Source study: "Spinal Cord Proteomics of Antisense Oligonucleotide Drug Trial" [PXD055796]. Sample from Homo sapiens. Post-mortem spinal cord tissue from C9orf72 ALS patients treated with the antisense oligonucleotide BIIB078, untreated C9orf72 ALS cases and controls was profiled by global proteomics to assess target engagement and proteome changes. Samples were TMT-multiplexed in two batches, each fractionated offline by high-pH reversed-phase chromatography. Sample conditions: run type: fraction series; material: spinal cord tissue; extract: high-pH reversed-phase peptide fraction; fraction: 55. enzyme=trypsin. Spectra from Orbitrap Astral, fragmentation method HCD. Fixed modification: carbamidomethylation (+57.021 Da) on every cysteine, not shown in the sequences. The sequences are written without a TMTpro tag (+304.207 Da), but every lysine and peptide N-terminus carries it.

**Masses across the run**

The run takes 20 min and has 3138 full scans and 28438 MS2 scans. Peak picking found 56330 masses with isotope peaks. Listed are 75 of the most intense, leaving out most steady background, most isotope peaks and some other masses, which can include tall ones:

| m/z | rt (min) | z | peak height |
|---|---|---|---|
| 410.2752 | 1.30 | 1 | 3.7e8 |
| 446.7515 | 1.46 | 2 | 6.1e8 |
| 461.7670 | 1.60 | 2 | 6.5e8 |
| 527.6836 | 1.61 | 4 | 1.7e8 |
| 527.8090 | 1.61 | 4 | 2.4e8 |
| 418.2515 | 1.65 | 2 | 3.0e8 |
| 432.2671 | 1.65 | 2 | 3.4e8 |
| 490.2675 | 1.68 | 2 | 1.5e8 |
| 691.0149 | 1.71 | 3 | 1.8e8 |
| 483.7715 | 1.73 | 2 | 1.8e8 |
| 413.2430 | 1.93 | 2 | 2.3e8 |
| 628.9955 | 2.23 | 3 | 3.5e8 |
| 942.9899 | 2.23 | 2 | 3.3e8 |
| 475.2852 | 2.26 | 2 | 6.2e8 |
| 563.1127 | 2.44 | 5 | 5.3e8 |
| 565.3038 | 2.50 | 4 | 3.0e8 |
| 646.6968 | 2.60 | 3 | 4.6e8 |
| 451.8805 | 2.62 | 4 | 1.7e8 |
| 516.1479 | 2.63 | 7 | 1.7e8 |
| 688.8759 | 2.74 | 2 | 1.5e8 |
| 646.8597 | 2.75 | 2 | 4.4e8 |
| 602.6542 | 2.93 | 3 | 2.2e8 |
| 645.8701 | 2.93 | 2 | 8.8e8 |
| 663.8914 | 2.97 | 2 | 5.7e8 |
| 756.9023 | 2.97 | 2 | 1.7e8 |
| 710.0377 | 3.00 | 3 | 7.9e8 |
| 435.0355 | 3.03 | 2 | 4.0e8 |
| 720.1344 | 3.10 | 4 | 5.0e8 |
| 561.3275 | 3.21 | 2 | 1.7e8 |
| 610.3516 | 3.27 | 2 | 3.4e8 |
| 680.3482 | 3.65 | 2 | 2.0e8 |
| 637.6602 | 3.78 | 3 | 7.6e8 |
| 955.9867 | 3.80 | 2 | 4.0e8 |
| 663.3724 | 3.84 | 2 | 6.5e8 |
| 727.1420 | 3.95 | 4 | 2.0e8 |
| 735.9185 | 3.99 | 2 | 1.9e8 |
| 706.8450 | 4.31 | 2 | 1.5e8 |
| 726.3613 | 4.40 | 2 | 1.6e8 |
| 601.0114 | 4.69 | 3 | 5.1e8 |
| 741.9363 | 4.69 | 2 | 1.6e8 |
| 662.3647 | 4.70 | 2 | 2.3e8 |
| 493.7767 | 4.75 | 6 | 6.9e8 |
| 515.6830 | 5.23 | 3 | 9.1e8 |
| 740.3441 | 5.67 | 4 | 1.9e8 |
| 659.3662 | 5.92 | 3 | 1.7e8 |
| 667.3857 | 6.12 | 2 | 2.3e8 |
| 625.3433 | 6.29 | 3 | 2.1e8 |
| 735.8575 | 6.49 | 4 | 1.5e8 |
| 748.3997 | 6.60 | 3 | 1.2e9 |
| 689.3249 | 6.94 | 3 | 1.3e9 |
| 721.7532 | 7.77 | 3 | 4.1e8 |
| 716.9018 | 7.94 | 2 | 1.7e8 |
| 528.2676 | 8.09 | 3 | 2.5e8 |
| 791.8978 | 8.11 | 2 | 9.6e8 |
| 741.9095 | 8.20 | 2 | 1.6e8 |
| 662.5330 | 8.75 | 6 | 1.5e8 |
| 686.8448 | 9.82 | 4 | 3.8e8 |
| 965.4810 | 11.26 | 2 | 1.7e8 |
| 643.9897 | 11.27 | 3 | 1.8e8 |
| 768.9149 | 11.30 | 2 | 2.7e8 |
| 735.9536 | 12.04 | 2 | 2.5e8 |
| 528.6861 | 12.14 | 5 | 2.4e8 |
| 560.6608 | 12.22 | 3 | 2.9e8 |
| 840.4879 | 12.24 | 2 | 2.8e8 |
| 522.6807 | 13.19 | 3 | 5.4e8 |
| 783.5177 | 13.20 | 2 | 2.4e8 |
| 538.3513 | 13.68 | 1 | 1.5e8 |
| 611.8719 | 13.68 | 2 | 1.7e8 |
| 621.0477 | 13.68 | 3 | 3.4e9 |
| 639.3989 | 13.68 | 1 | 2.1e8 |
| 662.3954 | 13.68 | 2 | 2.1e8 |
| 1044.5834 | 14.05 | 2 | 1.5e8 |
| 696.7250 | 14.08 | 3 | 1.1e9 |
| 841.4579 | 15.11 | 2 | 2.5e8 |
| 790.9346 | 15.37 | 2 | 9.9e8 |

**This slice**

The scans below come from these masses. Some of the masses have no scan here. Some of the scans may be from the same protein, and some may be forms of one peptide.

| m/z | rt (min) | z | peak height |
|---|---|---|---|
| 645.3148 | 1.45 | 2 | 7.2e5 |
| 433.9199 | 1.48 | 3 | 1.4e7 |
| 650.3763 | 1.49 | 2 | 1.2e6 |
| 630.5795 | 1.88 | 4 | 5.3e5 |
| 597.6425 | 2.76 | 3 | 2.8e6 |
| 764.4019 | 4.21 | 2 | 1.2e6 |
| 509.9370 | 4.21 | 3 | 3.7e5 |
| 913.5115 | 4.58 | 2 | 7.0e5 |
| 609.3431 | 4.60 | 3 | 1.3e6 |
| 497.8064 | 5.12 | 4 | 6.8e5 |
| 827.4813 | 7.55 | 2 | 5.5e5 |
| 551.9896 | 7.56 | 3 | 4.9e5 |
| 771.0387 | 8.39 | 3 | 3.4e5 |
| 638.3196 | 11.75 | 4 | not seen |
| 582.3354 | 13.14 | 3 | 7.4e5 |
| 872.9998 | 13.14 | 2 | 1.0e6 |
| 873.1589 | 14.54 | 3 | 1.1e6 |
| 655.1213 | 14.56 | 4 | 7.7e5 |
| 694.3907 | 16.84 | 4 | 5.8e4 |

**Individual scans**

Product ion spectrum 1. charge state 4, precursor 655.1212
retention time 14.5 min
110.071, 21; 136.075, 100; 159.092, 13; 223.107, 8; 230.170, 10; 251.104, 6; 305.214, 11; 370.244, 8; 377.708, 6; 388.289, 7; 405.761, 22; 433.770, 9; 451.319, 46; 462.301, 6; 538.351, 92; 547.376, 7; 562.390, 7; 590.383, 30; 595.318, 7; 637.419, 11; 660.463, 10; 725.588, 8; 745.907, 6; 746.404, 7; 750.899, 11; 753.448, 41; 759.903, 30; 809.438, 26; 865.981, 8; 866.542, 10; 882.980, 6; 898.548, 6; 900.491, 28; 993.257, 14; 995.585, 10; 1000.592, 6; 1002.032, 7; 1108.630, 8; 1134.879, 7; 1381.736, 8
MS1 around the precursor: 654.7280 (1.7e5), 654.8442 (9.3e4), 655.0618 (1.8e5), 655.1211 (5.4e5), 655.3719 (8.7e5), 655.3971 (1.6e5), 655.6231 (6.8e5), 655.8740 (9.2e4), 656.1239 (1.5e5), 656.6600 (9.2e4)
Peptide: VSVYLQNWSHVLSYVSK - 99%
Peak assignments: 110.071: imm. H, 136.075: imm. Y, 159.092: imm. W, 223.107: internal SY-CO, 251.104: internal SY, 305.214: intact tag, 451.319: y1, 538.351: y2, 562.390: a3, 590.383: b3, 637.419: y3, 750.899: b10-H2O^2, 753.448: b4, 759.903: b10^2, 809.438: b11^2, 865.981: b12^2, 900.491: b13-H2O^2, 1000.592: y6, 1108.630: b7, 1381.736: b9

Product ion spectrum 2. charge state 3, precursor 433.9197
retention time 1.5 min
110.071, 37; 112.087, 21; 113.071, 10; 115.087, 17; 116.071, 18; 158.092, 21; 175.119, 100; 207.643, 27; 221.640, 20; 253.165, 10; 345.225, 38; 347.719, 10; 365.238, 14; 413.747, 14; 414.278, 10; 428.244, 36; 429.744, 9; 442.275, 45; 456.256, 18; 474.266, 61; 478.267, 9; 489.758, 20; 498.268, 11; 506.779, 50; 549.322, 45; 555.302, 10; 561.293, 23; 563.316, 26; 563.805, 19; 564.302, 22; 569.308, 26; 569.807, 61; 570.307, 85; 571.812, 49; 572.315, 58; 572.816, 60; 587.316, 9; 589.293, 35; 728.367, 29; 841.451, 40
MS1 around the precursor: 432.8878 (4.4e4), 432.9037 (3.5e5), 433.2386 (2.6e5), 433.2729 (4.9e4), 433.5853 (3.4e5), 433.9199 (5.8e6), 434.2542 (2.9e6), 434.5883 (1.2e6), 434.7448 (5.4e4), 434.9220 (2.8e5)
Peptide: HLRDEGLR - 99%
Peak assignments: 110.071: imm. H, 112.087: imm. R-NH3, 158.092: y1-NH3, 175.119: y1, 221.640: b1^2, 345.225: y3, 347.719: b3-NH3^2, 413.747: b4^2, 414.278: a1, 428.244: p-NH3^3, 429.744: y7^2, 442.275: b1, 456.256: y4-H2O, 474.266: y4, 478.267: b5^2, 498.268: b6-NH3^2, 506.779: b6^2, 563.316: b7^2, 589.293: y5, 728.367: y6-NH3, 841.451: y7-NH3

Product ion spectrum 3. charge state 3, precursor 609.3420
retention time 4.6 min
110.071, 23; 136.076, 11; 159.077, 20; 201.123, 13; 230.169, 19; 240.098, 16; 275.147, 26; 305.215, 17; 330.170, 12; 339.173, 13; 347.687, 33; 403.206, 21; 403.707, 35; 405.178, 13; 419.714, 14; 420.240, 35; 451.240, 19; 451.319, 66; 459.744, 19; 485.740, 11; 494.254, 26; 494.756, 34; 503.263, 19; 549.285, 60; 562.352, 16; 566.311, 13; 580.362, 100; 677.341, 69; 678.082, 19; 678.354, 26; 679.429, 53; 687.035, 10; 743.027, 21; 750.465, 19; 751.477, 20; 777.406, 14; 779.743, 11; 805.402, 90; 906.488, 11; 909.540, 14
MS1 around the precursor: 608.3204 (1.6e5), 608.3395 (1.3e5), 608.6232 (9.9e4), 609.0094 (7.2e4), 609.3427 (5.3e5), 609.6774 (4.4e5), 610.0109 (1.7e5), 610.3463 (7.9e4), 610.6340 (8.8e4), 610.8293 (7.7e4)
Peptide: DEQQISAAVEK - 99%
Peak assignments: 159.077: internal SA, 201.123: internal IS, 305.215: intact tag, 420.240: b1, 451.319: y1, 549.285: b2, 562.352: y2-H2O, 580.362: y2, 677.341: b3, 679.429: y3, 750.465: y4, 777.406: a4, 805.402: b4

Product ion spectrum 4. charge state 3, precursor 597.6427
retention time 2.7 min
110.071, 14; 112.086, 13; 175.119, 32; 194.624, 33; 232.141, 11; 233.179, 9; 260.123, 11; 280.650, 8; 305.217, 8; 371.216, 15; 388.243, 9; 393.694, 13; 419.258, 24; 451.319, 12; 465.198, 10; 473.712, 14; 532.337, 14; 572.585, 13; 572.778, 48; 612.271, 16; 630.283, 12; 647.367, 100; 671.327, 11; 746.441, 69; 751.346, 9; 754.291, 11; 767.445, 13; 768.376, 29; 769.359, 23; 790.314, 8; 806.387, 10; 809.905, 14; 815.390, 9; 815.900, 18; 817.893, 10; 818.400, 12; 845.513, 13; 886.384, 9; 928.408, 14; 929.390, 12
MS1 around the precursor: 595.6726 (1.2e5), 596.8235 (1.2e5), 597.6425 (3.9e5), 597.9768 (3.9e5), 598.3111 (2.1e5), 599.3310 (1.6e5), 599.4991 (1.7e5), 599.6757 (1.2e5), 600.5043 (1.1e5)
Peptide: NIDVVCPEGDGRR - 99%
Peak assignments: 112.086: imm. R-NH3, 175.119: y1, 194.624: y3^2, 280.650: y5^2, 305.217: intact tag, 371.216: y3-NH3, 388.243: y3, 393.694: y7^2, 419.258: b1, 465.198: y8-NH3^2, 473.712: y8^2, 532.337: b2, 572.778: y10^2, 612.271: internal PEGDGR, 630.283: y11^2, 647.367: b3, 671.327: y6-H2O, 746.441: b4, 768.376: y7-H2O, 769.359: y7-NH3, 845.513: b5, 928.408: y8-H2O, 929.390: y8-NH3

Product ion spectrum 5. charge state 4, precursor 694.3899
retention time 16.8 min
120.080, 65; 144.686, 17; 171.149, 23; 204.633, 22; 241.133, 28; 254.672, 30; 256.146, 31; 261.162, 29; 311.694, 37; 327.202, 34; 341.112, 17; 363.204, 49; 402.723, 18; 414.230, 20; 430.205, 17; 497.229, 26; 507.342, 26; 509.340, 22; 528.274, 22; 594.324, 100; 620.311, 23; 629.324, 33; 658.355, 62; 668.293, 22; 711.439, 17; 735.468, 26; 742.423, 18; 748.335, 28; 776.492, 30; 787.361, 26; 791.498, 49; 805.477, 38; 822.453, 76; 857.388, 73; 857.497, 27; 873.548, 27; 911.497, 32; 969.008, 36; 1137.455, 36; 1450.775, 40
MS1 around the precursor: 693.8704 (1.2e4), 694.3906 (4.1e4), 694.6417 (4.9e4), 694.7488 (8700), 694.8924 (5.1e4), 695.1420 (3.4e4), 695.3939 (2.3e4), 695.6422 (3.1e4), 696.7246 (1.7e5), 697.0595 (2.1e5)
Peptide: MWVTFLEGSSALNVLSLNGK - 60%
Peak assignments: 120.080: imm. F, 254.672: y2^2, 311.694: y3^2, 327.202: internal LNV, 735.468: y4, 805.477: y5-NH3, 822.453: b4

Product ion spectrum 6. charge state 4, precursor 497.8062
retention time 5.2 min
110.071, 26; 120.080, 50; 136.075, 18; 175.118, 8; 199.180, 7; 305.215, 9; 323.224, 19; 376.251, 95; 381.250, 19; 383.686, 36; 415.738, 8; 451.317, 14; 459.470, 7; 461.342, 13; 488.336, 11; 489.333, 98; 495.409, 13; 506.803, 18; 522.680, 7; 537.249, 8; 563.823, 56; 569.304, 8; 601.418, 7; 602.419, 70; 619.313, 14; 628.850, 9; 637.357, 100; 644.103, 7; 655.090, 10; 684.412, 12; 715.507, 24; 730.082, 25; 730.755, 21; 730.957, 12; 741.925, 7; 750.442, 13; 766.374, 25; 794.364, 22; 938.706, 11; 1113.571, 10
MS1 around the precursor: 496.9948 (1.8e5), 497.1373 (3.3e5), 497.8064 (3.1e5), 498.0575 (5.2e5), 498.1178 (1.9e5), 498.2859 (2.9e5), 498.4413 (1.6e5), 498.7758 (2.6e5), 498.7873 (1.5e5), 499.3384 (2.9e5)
Peptide: AILIFNNHGKPR - 99%
Peak assignments: 110.071: imm. H, 120.080: imm. F, 175.118: y1, 305.215: intact tag, 376.251: b1, 381.250: y4^2, 461.342: a2, 489.333: b2, 506.803: y6^2, 563.823: y7^2, 602.419: b3, 628.850: y8-NH3^2, 637.357: y8^2, 715.507: b4, 741.925: y10-NH3^2, 750.442: y10^2

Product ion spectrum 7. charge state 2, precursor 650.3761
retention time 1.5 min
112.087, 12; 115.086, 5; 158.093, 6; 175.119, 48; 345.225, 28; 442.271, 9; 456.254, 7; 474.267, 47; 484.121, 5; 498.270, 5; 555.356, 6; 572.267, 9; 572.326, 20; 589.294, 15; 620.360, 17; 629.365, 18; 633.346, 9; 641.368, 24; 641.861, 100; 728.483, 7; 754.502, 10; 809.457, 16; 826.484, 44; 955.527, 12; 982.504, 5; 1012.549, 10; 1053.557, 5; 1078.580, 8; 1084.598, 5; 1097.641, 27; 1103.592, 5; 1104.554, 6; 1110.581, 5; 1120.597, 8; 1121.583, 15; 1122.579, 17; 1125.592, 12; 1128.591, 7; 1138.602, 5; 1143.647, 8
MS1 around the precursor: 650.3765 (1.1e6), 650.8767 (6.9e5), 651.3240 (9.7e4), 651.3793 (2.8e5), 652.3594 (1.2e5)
The same neutral mass as scan 2, in a different charge state and at about the same time. Shared peaks include scan 2's b1, y1, y3, y4 and y5.
Peptide: HLRDEGLR - 99%
Peak assignments: 112.087: imm. R-NH3, 158.093: y1-NH3, 175.119: y1, 345.225: y3, 442.271: b1, 456.254: y4-H2O, 474.267: y4, 555.356: b2, 572.267: y5-NH3, 589.294: y5, 641.368: p-H2O^2, 641.861: p-NH3^2, 809.457: b4-NH3, 826.484: b4, 955.527: b5, 1012.549: b6

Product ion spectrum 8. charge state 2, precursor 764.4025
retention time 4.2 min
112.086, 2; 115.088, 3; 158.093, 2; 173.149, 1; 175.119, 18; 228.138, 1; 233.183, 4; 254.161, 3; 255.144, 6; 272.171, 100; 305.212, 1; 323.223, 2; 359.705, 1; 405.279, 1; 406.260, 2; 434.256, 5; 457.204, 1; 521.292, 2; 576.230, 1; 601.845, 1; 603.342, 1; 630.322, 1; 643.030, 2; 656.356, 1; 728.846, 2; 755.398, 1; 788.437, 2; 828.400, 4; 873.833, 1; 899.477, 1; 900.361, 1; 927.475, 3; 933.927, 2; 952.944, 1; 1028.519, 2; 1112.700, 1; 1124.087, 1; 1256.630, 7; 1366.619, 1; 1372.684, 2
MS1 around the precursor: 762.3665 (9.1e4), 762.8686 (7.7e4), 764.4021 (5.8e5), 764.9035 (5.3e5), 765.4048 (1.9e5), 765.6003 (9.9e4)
Peptide: ESYSGVTLDPR - 99%
Peak assignments: 112.086: imm. R-NH3, 158.093: y1-NH3, 175.119: y1, 254.161: y2-H2O, 255.144: y2-NH3, 272.171: y2, 305.212: intact tag, 406.260: a1, 434.256: b1, 521.292: b2, 656.356: a3, 755.398: p-H2O^2, 828.400: b5, 899.477: a6, 927.475: b6, 1028.519: b7, 1256.630: b9

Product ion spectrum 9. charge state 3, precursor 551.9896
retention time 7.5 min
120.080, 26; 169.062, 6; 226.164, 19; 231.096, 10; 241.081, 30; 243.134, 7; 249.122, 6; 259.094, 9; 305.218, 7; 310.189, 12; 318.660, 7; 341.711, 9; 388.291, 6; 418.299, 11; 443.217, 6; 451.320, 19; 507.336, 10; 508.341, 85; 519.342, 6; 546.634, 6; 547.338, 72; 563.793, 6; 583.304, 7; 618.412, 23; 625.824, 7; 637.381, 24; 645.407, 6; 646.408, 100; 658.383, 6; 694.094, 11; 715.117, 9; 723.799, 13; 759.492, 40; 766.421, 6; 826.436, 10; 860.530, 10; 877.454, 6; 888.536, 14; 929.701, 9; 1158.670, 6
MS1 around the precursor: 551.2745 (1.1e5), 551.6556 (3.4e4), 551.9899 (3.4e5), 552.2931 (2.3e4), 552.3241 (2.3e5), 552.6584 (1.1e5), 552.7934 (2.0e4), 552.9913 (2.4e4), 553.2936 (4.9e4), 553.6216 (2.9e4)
Peptide: LEVIEEEGK - 99%
Peak assignments: 226.164: y1^2, 231.096: internal EE-CO, 241.081: internal EE-H2O, 243.134: internal IE, 259.094: internal EE, 310.189: y3-H2O^2, 418.299: b1, 451.320: y1, 508.341: y2, 519.342: a2, 547.338: b2, 618.412: a3, 637.381: y3, 646.408: b3, 759.492: b4, 766.421: y4, 877.454: y5-H2O, 888.536: b5

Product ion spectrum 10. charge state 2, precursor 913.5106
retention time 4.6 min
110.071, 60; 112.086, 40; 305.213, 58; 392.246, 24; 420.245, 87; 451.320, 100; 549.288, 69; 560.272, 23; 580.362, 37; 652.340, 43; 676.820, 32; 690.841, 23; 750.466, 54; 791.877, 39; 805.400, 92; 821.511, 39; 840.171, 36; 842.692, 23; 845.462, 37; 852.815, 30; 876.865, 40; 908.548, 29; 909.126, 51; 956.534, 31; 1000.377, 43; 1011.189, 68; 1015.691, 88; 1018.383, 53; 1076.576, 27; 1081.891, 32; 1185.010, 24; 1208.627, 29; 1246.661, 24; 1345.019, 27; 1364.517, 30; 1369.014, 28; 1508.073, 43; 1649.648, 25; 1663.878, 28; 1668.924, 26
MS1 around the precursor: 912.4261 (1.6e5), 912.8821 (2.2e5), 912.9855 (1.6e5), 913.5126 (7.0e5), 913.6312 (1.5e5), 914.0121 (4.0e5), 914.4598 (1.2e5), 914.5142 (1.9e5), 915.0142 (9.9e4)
The same neutral mass as scan 3, in a different charge state and at about the same time. Shared peaks include scan 3's b1, b2, b4, y1, y2 and y4.
Peptide: DEQQISAAVEK - 99%
Peak assignments: 392.246: a1, 420.245: b1, 451.320: y1, 549.288: b2, 580.362: y2, 750.466: y4, 805.400: b4, 821.511: y5, 908.548: y6, 1076.576: b7, 1246.661: b9

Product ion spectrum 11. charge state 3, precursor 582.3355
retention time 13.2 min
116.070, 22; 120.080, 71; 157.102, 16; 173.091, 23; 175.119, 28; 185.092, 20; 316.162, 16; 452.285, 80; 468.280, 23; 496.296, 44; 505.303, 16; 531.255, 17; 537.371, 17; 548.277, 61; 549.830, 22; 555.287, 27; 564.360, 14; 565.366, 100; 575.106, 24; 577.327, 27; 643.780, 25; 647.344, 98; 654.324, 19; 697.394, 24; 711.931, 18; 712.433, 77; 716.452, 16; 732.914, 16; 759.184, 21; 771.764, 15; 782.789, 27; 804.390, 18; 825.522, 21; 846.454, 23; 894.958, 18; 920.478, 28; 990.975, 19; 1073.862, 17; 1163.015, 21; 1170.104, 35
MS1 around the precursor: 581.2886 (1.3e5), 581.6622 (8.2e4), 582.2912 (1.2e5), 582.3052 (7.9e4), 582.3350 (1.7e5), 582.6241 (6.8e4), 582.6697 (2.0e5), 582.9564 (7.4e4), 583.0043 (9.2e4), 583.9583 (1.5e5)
Peptide: FIFLTTAVTNSAR - 99%
Peak assignments: 120.080: imm. F, 173.091: internal TA, 175.119: y1, 316.162: y3-NH3, 452.285: b1, 531.255: y5-NH3, 537.371: a2, 548.277: y5, 565.366: b2, 647.344: y6, 712.433: b3, 825.522: b4, 920.478: y9

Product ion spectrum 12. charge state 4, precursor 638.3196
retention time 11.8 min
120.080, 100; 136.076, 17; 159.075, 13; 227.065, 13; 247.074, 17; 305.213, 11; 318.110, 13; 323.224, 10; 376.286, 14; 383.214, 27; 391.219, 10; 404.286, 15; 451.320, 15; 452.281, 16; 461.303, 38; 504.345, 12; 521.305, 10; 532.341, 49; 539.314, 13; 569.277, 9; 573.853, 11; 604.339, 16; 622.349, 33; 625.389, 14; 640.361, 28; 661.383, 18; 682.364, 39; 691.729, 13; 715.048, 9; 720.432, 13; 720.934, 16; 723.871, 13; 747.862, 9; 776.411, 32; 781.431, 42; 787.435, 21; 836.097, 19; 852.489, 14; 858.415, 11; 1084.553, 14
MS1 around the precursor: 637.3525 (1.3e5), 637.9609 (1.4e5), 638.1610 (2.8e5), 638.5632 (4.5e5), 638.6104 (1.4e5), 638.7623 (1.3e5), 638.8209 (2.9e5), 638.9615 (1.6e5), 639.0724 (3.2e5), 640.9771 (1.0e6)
Peptide: VGAEDADGIDMAYRVLADHAR picked at isotope +1 - 90%
Peak assignments: 136.076: imm. Y, 305.213: intact tag, 318.110: internal DMA, 376.286: a1, 383.214: y3, 391.219: y7^2, 404.286: b1, 461.303: b2, 504.345: a3, 532.341: b3, 569.277: y5, 661.383: b4, 682.364: y6, 776.411: b5, 781.431: y7

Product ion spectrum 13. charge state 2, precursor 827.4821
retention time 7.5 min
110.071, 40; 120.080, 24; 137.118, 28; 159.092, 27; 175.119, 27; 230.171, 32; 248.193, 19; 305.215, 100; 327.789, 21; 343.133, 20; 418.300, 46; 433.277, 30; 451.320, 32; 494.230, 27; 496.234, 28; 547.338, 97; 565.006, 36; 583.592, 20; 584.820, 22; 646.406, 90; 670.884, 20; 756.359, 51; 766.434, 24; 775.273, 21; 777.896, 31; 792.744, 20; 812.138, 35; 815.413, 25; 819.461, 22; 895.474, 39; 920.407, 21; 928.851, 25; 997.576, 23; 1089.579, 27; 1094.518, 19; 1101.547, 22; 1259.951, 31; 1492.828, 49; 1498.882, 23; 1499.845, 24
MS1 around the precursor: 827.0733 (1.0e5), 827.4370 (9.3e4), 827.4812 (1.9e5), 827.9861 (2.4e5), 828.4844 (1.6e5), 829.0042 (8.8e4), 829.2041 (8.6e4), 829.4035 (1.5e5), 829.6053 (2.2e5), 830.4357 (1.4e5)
The same neutral mass as scan 9, in a different charge state and at about the same time. Shared peaks include scan 9's b1, b2, b3, y1 and y4.
Peptide: LEVIEEEGK - 99%
Peak assignments: 305.215: intact tag, 418.300: b1, 451.320: y1, 547.338: b2, 646.406: b3, 766.434: y4, 895.474: y5

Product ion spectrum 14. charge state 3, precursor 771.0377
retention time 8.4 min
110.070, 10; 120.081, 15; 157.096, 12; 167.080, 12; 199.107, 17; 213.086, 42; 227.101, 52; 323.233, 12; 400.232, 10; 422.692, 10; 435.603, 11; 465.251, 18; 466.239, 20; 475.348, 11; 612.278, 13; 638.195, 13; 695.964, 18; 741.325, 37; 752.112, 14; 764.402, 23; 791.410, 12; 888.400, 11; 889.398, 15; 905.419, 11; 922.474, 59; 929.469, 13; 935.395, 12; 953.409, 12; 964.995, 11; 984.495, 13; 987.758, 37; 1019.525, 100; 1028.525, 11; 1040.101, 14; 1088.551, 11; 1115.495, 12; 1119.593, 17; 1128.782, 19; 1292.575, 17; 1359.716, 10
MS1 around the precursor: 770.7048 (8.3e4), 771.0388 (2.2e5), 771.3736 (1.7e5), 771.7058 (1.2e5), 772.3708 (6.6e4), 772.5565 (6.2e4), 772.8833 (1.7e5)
Peptide: CM[Oxidation]EPDPEIPSAFNSLQR - 90%
Peak assignments: 120.081: imm. F, 465.251: b1, 612.278: b2, 741.325: b3, 764.402: y6, 889.398: b5-CH4SO, 922.474: y8, 935.395: b5-H2O, 953.409: b5, 1019.525: y9, 1115.495: b7-CH4SO, 1292.575: b8

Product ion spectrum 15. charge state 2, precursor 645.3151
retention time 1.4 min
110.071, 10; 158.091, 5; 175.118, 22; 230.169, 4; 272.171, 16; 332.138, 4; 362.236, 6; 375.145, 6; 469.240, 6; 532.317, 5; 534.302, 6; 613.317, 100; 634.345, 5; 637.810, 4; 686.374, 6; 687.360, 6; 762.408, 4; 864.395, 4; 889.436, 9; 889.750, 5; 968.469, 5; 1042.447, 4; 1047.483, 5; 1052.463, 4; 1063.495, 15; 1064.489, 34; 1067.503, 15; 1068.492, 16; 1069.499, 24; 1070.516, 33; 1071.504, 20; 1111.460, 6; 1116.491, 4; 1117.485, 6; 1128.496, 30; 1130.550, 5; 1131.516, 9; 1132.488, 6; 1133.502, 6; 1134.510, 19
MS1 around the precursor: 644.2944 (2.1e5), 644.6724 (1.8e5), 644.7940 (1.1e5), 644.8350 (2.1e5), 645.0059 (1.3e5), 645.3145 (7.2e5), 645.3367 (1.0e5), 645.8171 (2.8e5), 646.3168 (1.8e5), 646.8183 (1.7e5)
Peptide: GSYGNGGAM[Oxidation]R - 90%
Peak assignments: 158.091: y1-NH3, 175.118: y1, 362.236: b1, 613.317: p-CH4SO^2, 864.395: y9-CH4SO, 968.469: b8

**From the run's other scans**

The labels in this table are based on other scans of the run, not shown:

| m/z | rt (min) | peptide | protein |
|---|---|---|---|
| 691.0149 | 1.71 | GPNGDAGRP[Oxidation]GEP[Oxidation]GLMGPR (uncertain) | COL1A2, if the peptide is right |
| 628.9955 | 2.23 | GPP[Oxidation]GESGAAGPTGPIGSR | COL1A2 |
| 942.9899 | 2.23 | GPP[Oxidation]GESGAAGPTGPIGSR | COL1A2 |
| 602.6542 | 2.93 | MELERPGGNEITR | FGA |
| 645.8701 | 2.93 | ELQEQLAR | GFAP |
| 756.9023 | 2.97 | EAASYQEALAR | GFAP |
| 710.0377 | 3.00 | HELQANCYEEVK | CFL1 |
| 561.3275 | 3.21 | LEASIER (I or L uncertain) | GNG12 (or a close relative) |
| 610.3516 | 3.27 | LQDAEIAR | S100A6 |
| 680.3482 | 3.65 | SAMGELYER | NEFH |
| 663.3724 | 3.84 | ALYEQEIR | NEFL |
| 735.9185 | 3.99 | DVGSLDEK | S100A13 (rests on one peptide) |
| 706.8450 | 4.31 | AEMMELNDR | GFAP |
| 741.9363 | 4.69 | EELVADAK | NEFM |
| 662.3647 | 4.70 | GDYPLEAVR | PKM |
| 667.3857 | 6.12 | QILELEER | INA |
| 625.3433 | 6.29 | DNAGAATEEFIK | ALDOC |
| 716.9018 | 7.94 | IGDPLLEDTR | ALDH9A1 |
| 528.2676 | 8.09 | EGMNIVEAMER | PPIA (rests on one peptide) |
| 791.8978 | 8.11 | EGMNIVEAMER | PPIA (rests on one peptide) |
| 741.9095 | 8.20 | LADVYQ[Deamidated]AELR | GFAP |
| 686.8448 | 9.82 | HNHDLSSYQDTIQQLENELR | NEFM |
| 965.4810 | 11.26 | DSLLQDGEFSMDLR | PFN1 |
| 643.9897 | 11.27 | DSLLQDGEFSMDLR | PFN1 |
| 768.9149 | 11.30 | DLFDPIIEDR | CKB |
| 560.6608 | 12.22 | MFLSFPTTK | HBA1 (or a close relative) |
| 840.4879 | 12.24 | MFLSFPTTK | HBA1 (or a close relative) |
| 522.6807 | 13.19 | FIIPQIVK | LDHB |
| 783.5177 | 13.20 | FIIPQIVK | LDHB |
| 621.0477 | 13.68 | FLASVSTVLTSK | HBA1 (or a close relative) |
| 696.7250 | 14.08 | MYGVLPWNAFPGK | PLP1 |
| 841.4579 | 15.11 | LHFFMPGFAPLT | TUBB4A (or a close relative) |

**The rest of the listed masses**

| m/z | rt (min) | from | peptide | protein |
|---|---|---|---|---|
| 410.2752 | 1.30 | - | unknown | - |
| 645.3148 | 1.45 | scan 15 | GSYGNGGAM[Oxidation]R | ADPRS |
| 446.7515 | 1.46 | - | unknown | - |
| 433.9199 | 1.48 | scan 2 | HLRDEGLR | VAPA |
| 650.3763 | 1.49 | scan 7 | HLRDEGLR | VAPA |
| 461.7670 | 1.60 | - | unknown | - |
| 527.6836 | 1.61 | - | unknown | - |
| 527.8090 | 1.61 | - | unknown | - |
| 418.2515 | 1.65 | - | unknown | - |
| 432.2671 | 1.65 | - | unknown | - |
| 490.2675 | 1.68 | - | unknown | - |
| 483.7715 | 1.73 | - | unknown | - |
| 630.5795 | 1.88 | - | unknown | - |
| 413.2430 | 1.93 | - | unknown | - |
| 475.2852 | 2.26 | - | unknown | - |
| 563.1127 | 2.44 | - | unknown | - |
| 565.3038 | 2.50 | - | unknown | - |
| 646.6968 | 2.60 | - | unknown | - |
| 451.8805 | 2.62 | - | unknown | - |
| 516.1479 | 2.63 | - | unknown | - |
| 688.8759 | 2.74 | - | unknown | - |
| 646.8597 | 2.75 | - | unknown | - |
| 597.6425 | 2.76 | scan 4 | NIDVVCPEGDGRR | Protease 1 (P15636) of Achromobacter lyticus, a contaminant |
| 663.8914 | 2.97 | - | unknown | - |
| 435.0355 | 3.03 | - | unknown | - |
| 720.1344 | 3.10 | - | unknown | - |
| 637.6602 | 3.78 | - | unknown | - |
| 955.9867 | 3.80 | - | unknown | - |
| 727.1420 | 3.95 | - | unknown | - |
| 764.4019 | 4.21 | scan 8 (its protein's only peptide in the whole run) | ESYSGVTLDPR | C5 (rests on one peptide) |
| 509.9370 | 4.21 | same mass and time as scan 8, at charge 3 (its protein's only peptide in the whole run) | ESYSGVTLDPR | C5 (rests on one peptide) |
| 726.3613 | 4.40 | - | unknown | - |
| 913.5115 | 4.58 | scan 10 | DEQQISAAVEK | HSDL2 |
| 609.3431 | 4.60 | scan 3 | DEQQISAAVEK | HSDL2 |
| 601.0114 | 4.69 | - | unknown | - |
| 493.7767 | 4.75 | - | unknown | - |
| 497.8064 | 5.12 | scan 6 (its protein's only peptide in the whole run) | AILIFNNHGKPR | AP3S1 (rests on one peptide) |
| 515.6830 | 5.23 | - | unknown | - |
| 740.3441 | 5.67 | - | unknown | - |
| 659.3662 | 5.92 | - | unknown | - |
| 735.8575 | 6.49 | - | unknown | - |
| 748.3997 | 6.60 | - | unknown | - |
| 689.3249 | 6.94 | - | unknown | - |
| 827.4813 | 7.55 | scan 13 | LEVIEEEGK | ANK3 |
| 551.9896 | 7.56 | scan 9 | LEVIEEEGK | ANK3 |
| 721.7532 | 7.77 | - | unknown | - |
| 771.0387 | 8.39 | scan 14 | CM[Oxidation]EPDPEIPSAFNSLQR | ADPRS |
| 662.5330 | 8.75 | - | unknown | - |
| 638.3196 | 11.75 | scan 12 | VGAEDADGIDMAYRVLADHAR picked at isotope +1 | AARS1 |
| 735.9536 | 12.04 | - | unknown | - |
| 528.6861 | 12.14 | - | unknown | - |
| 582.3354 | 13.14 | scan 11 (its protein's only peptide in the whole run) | FIFLTTAVTNSAR | VPS33B (rests on one peptide) |
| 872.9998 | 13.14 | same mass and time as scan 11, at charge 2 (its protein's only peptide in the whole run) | FIFLTTAVTNSAR | VPS33B (rests on one peptide) |
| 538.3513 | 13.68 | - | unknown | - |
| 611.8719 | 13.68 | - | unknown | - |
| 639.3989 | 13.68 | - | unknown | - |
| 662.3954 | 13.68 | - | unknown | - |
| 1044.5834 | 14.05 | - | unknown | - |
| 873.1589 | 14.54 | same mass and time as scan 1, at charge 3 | VSVYLQNWSHVLSYVSK | GPS1 |
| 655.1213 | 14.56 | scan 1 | VSVYLQNWSHVLSYVSK | GPS1 |
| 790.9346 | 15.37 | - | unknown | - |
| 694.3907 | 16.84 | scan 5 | MWVTFLEGSSALNVLSLNGK (uncertain) | SYNJ1, if the peptide is right |

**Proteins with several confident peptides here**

- Scans 14 and 15: 2 peptides of ADP-ribosylhydrolase ARH3 (ADPRS, Q9NX46). These scans cover residues 147-156 and 287-303 of its 363 residues.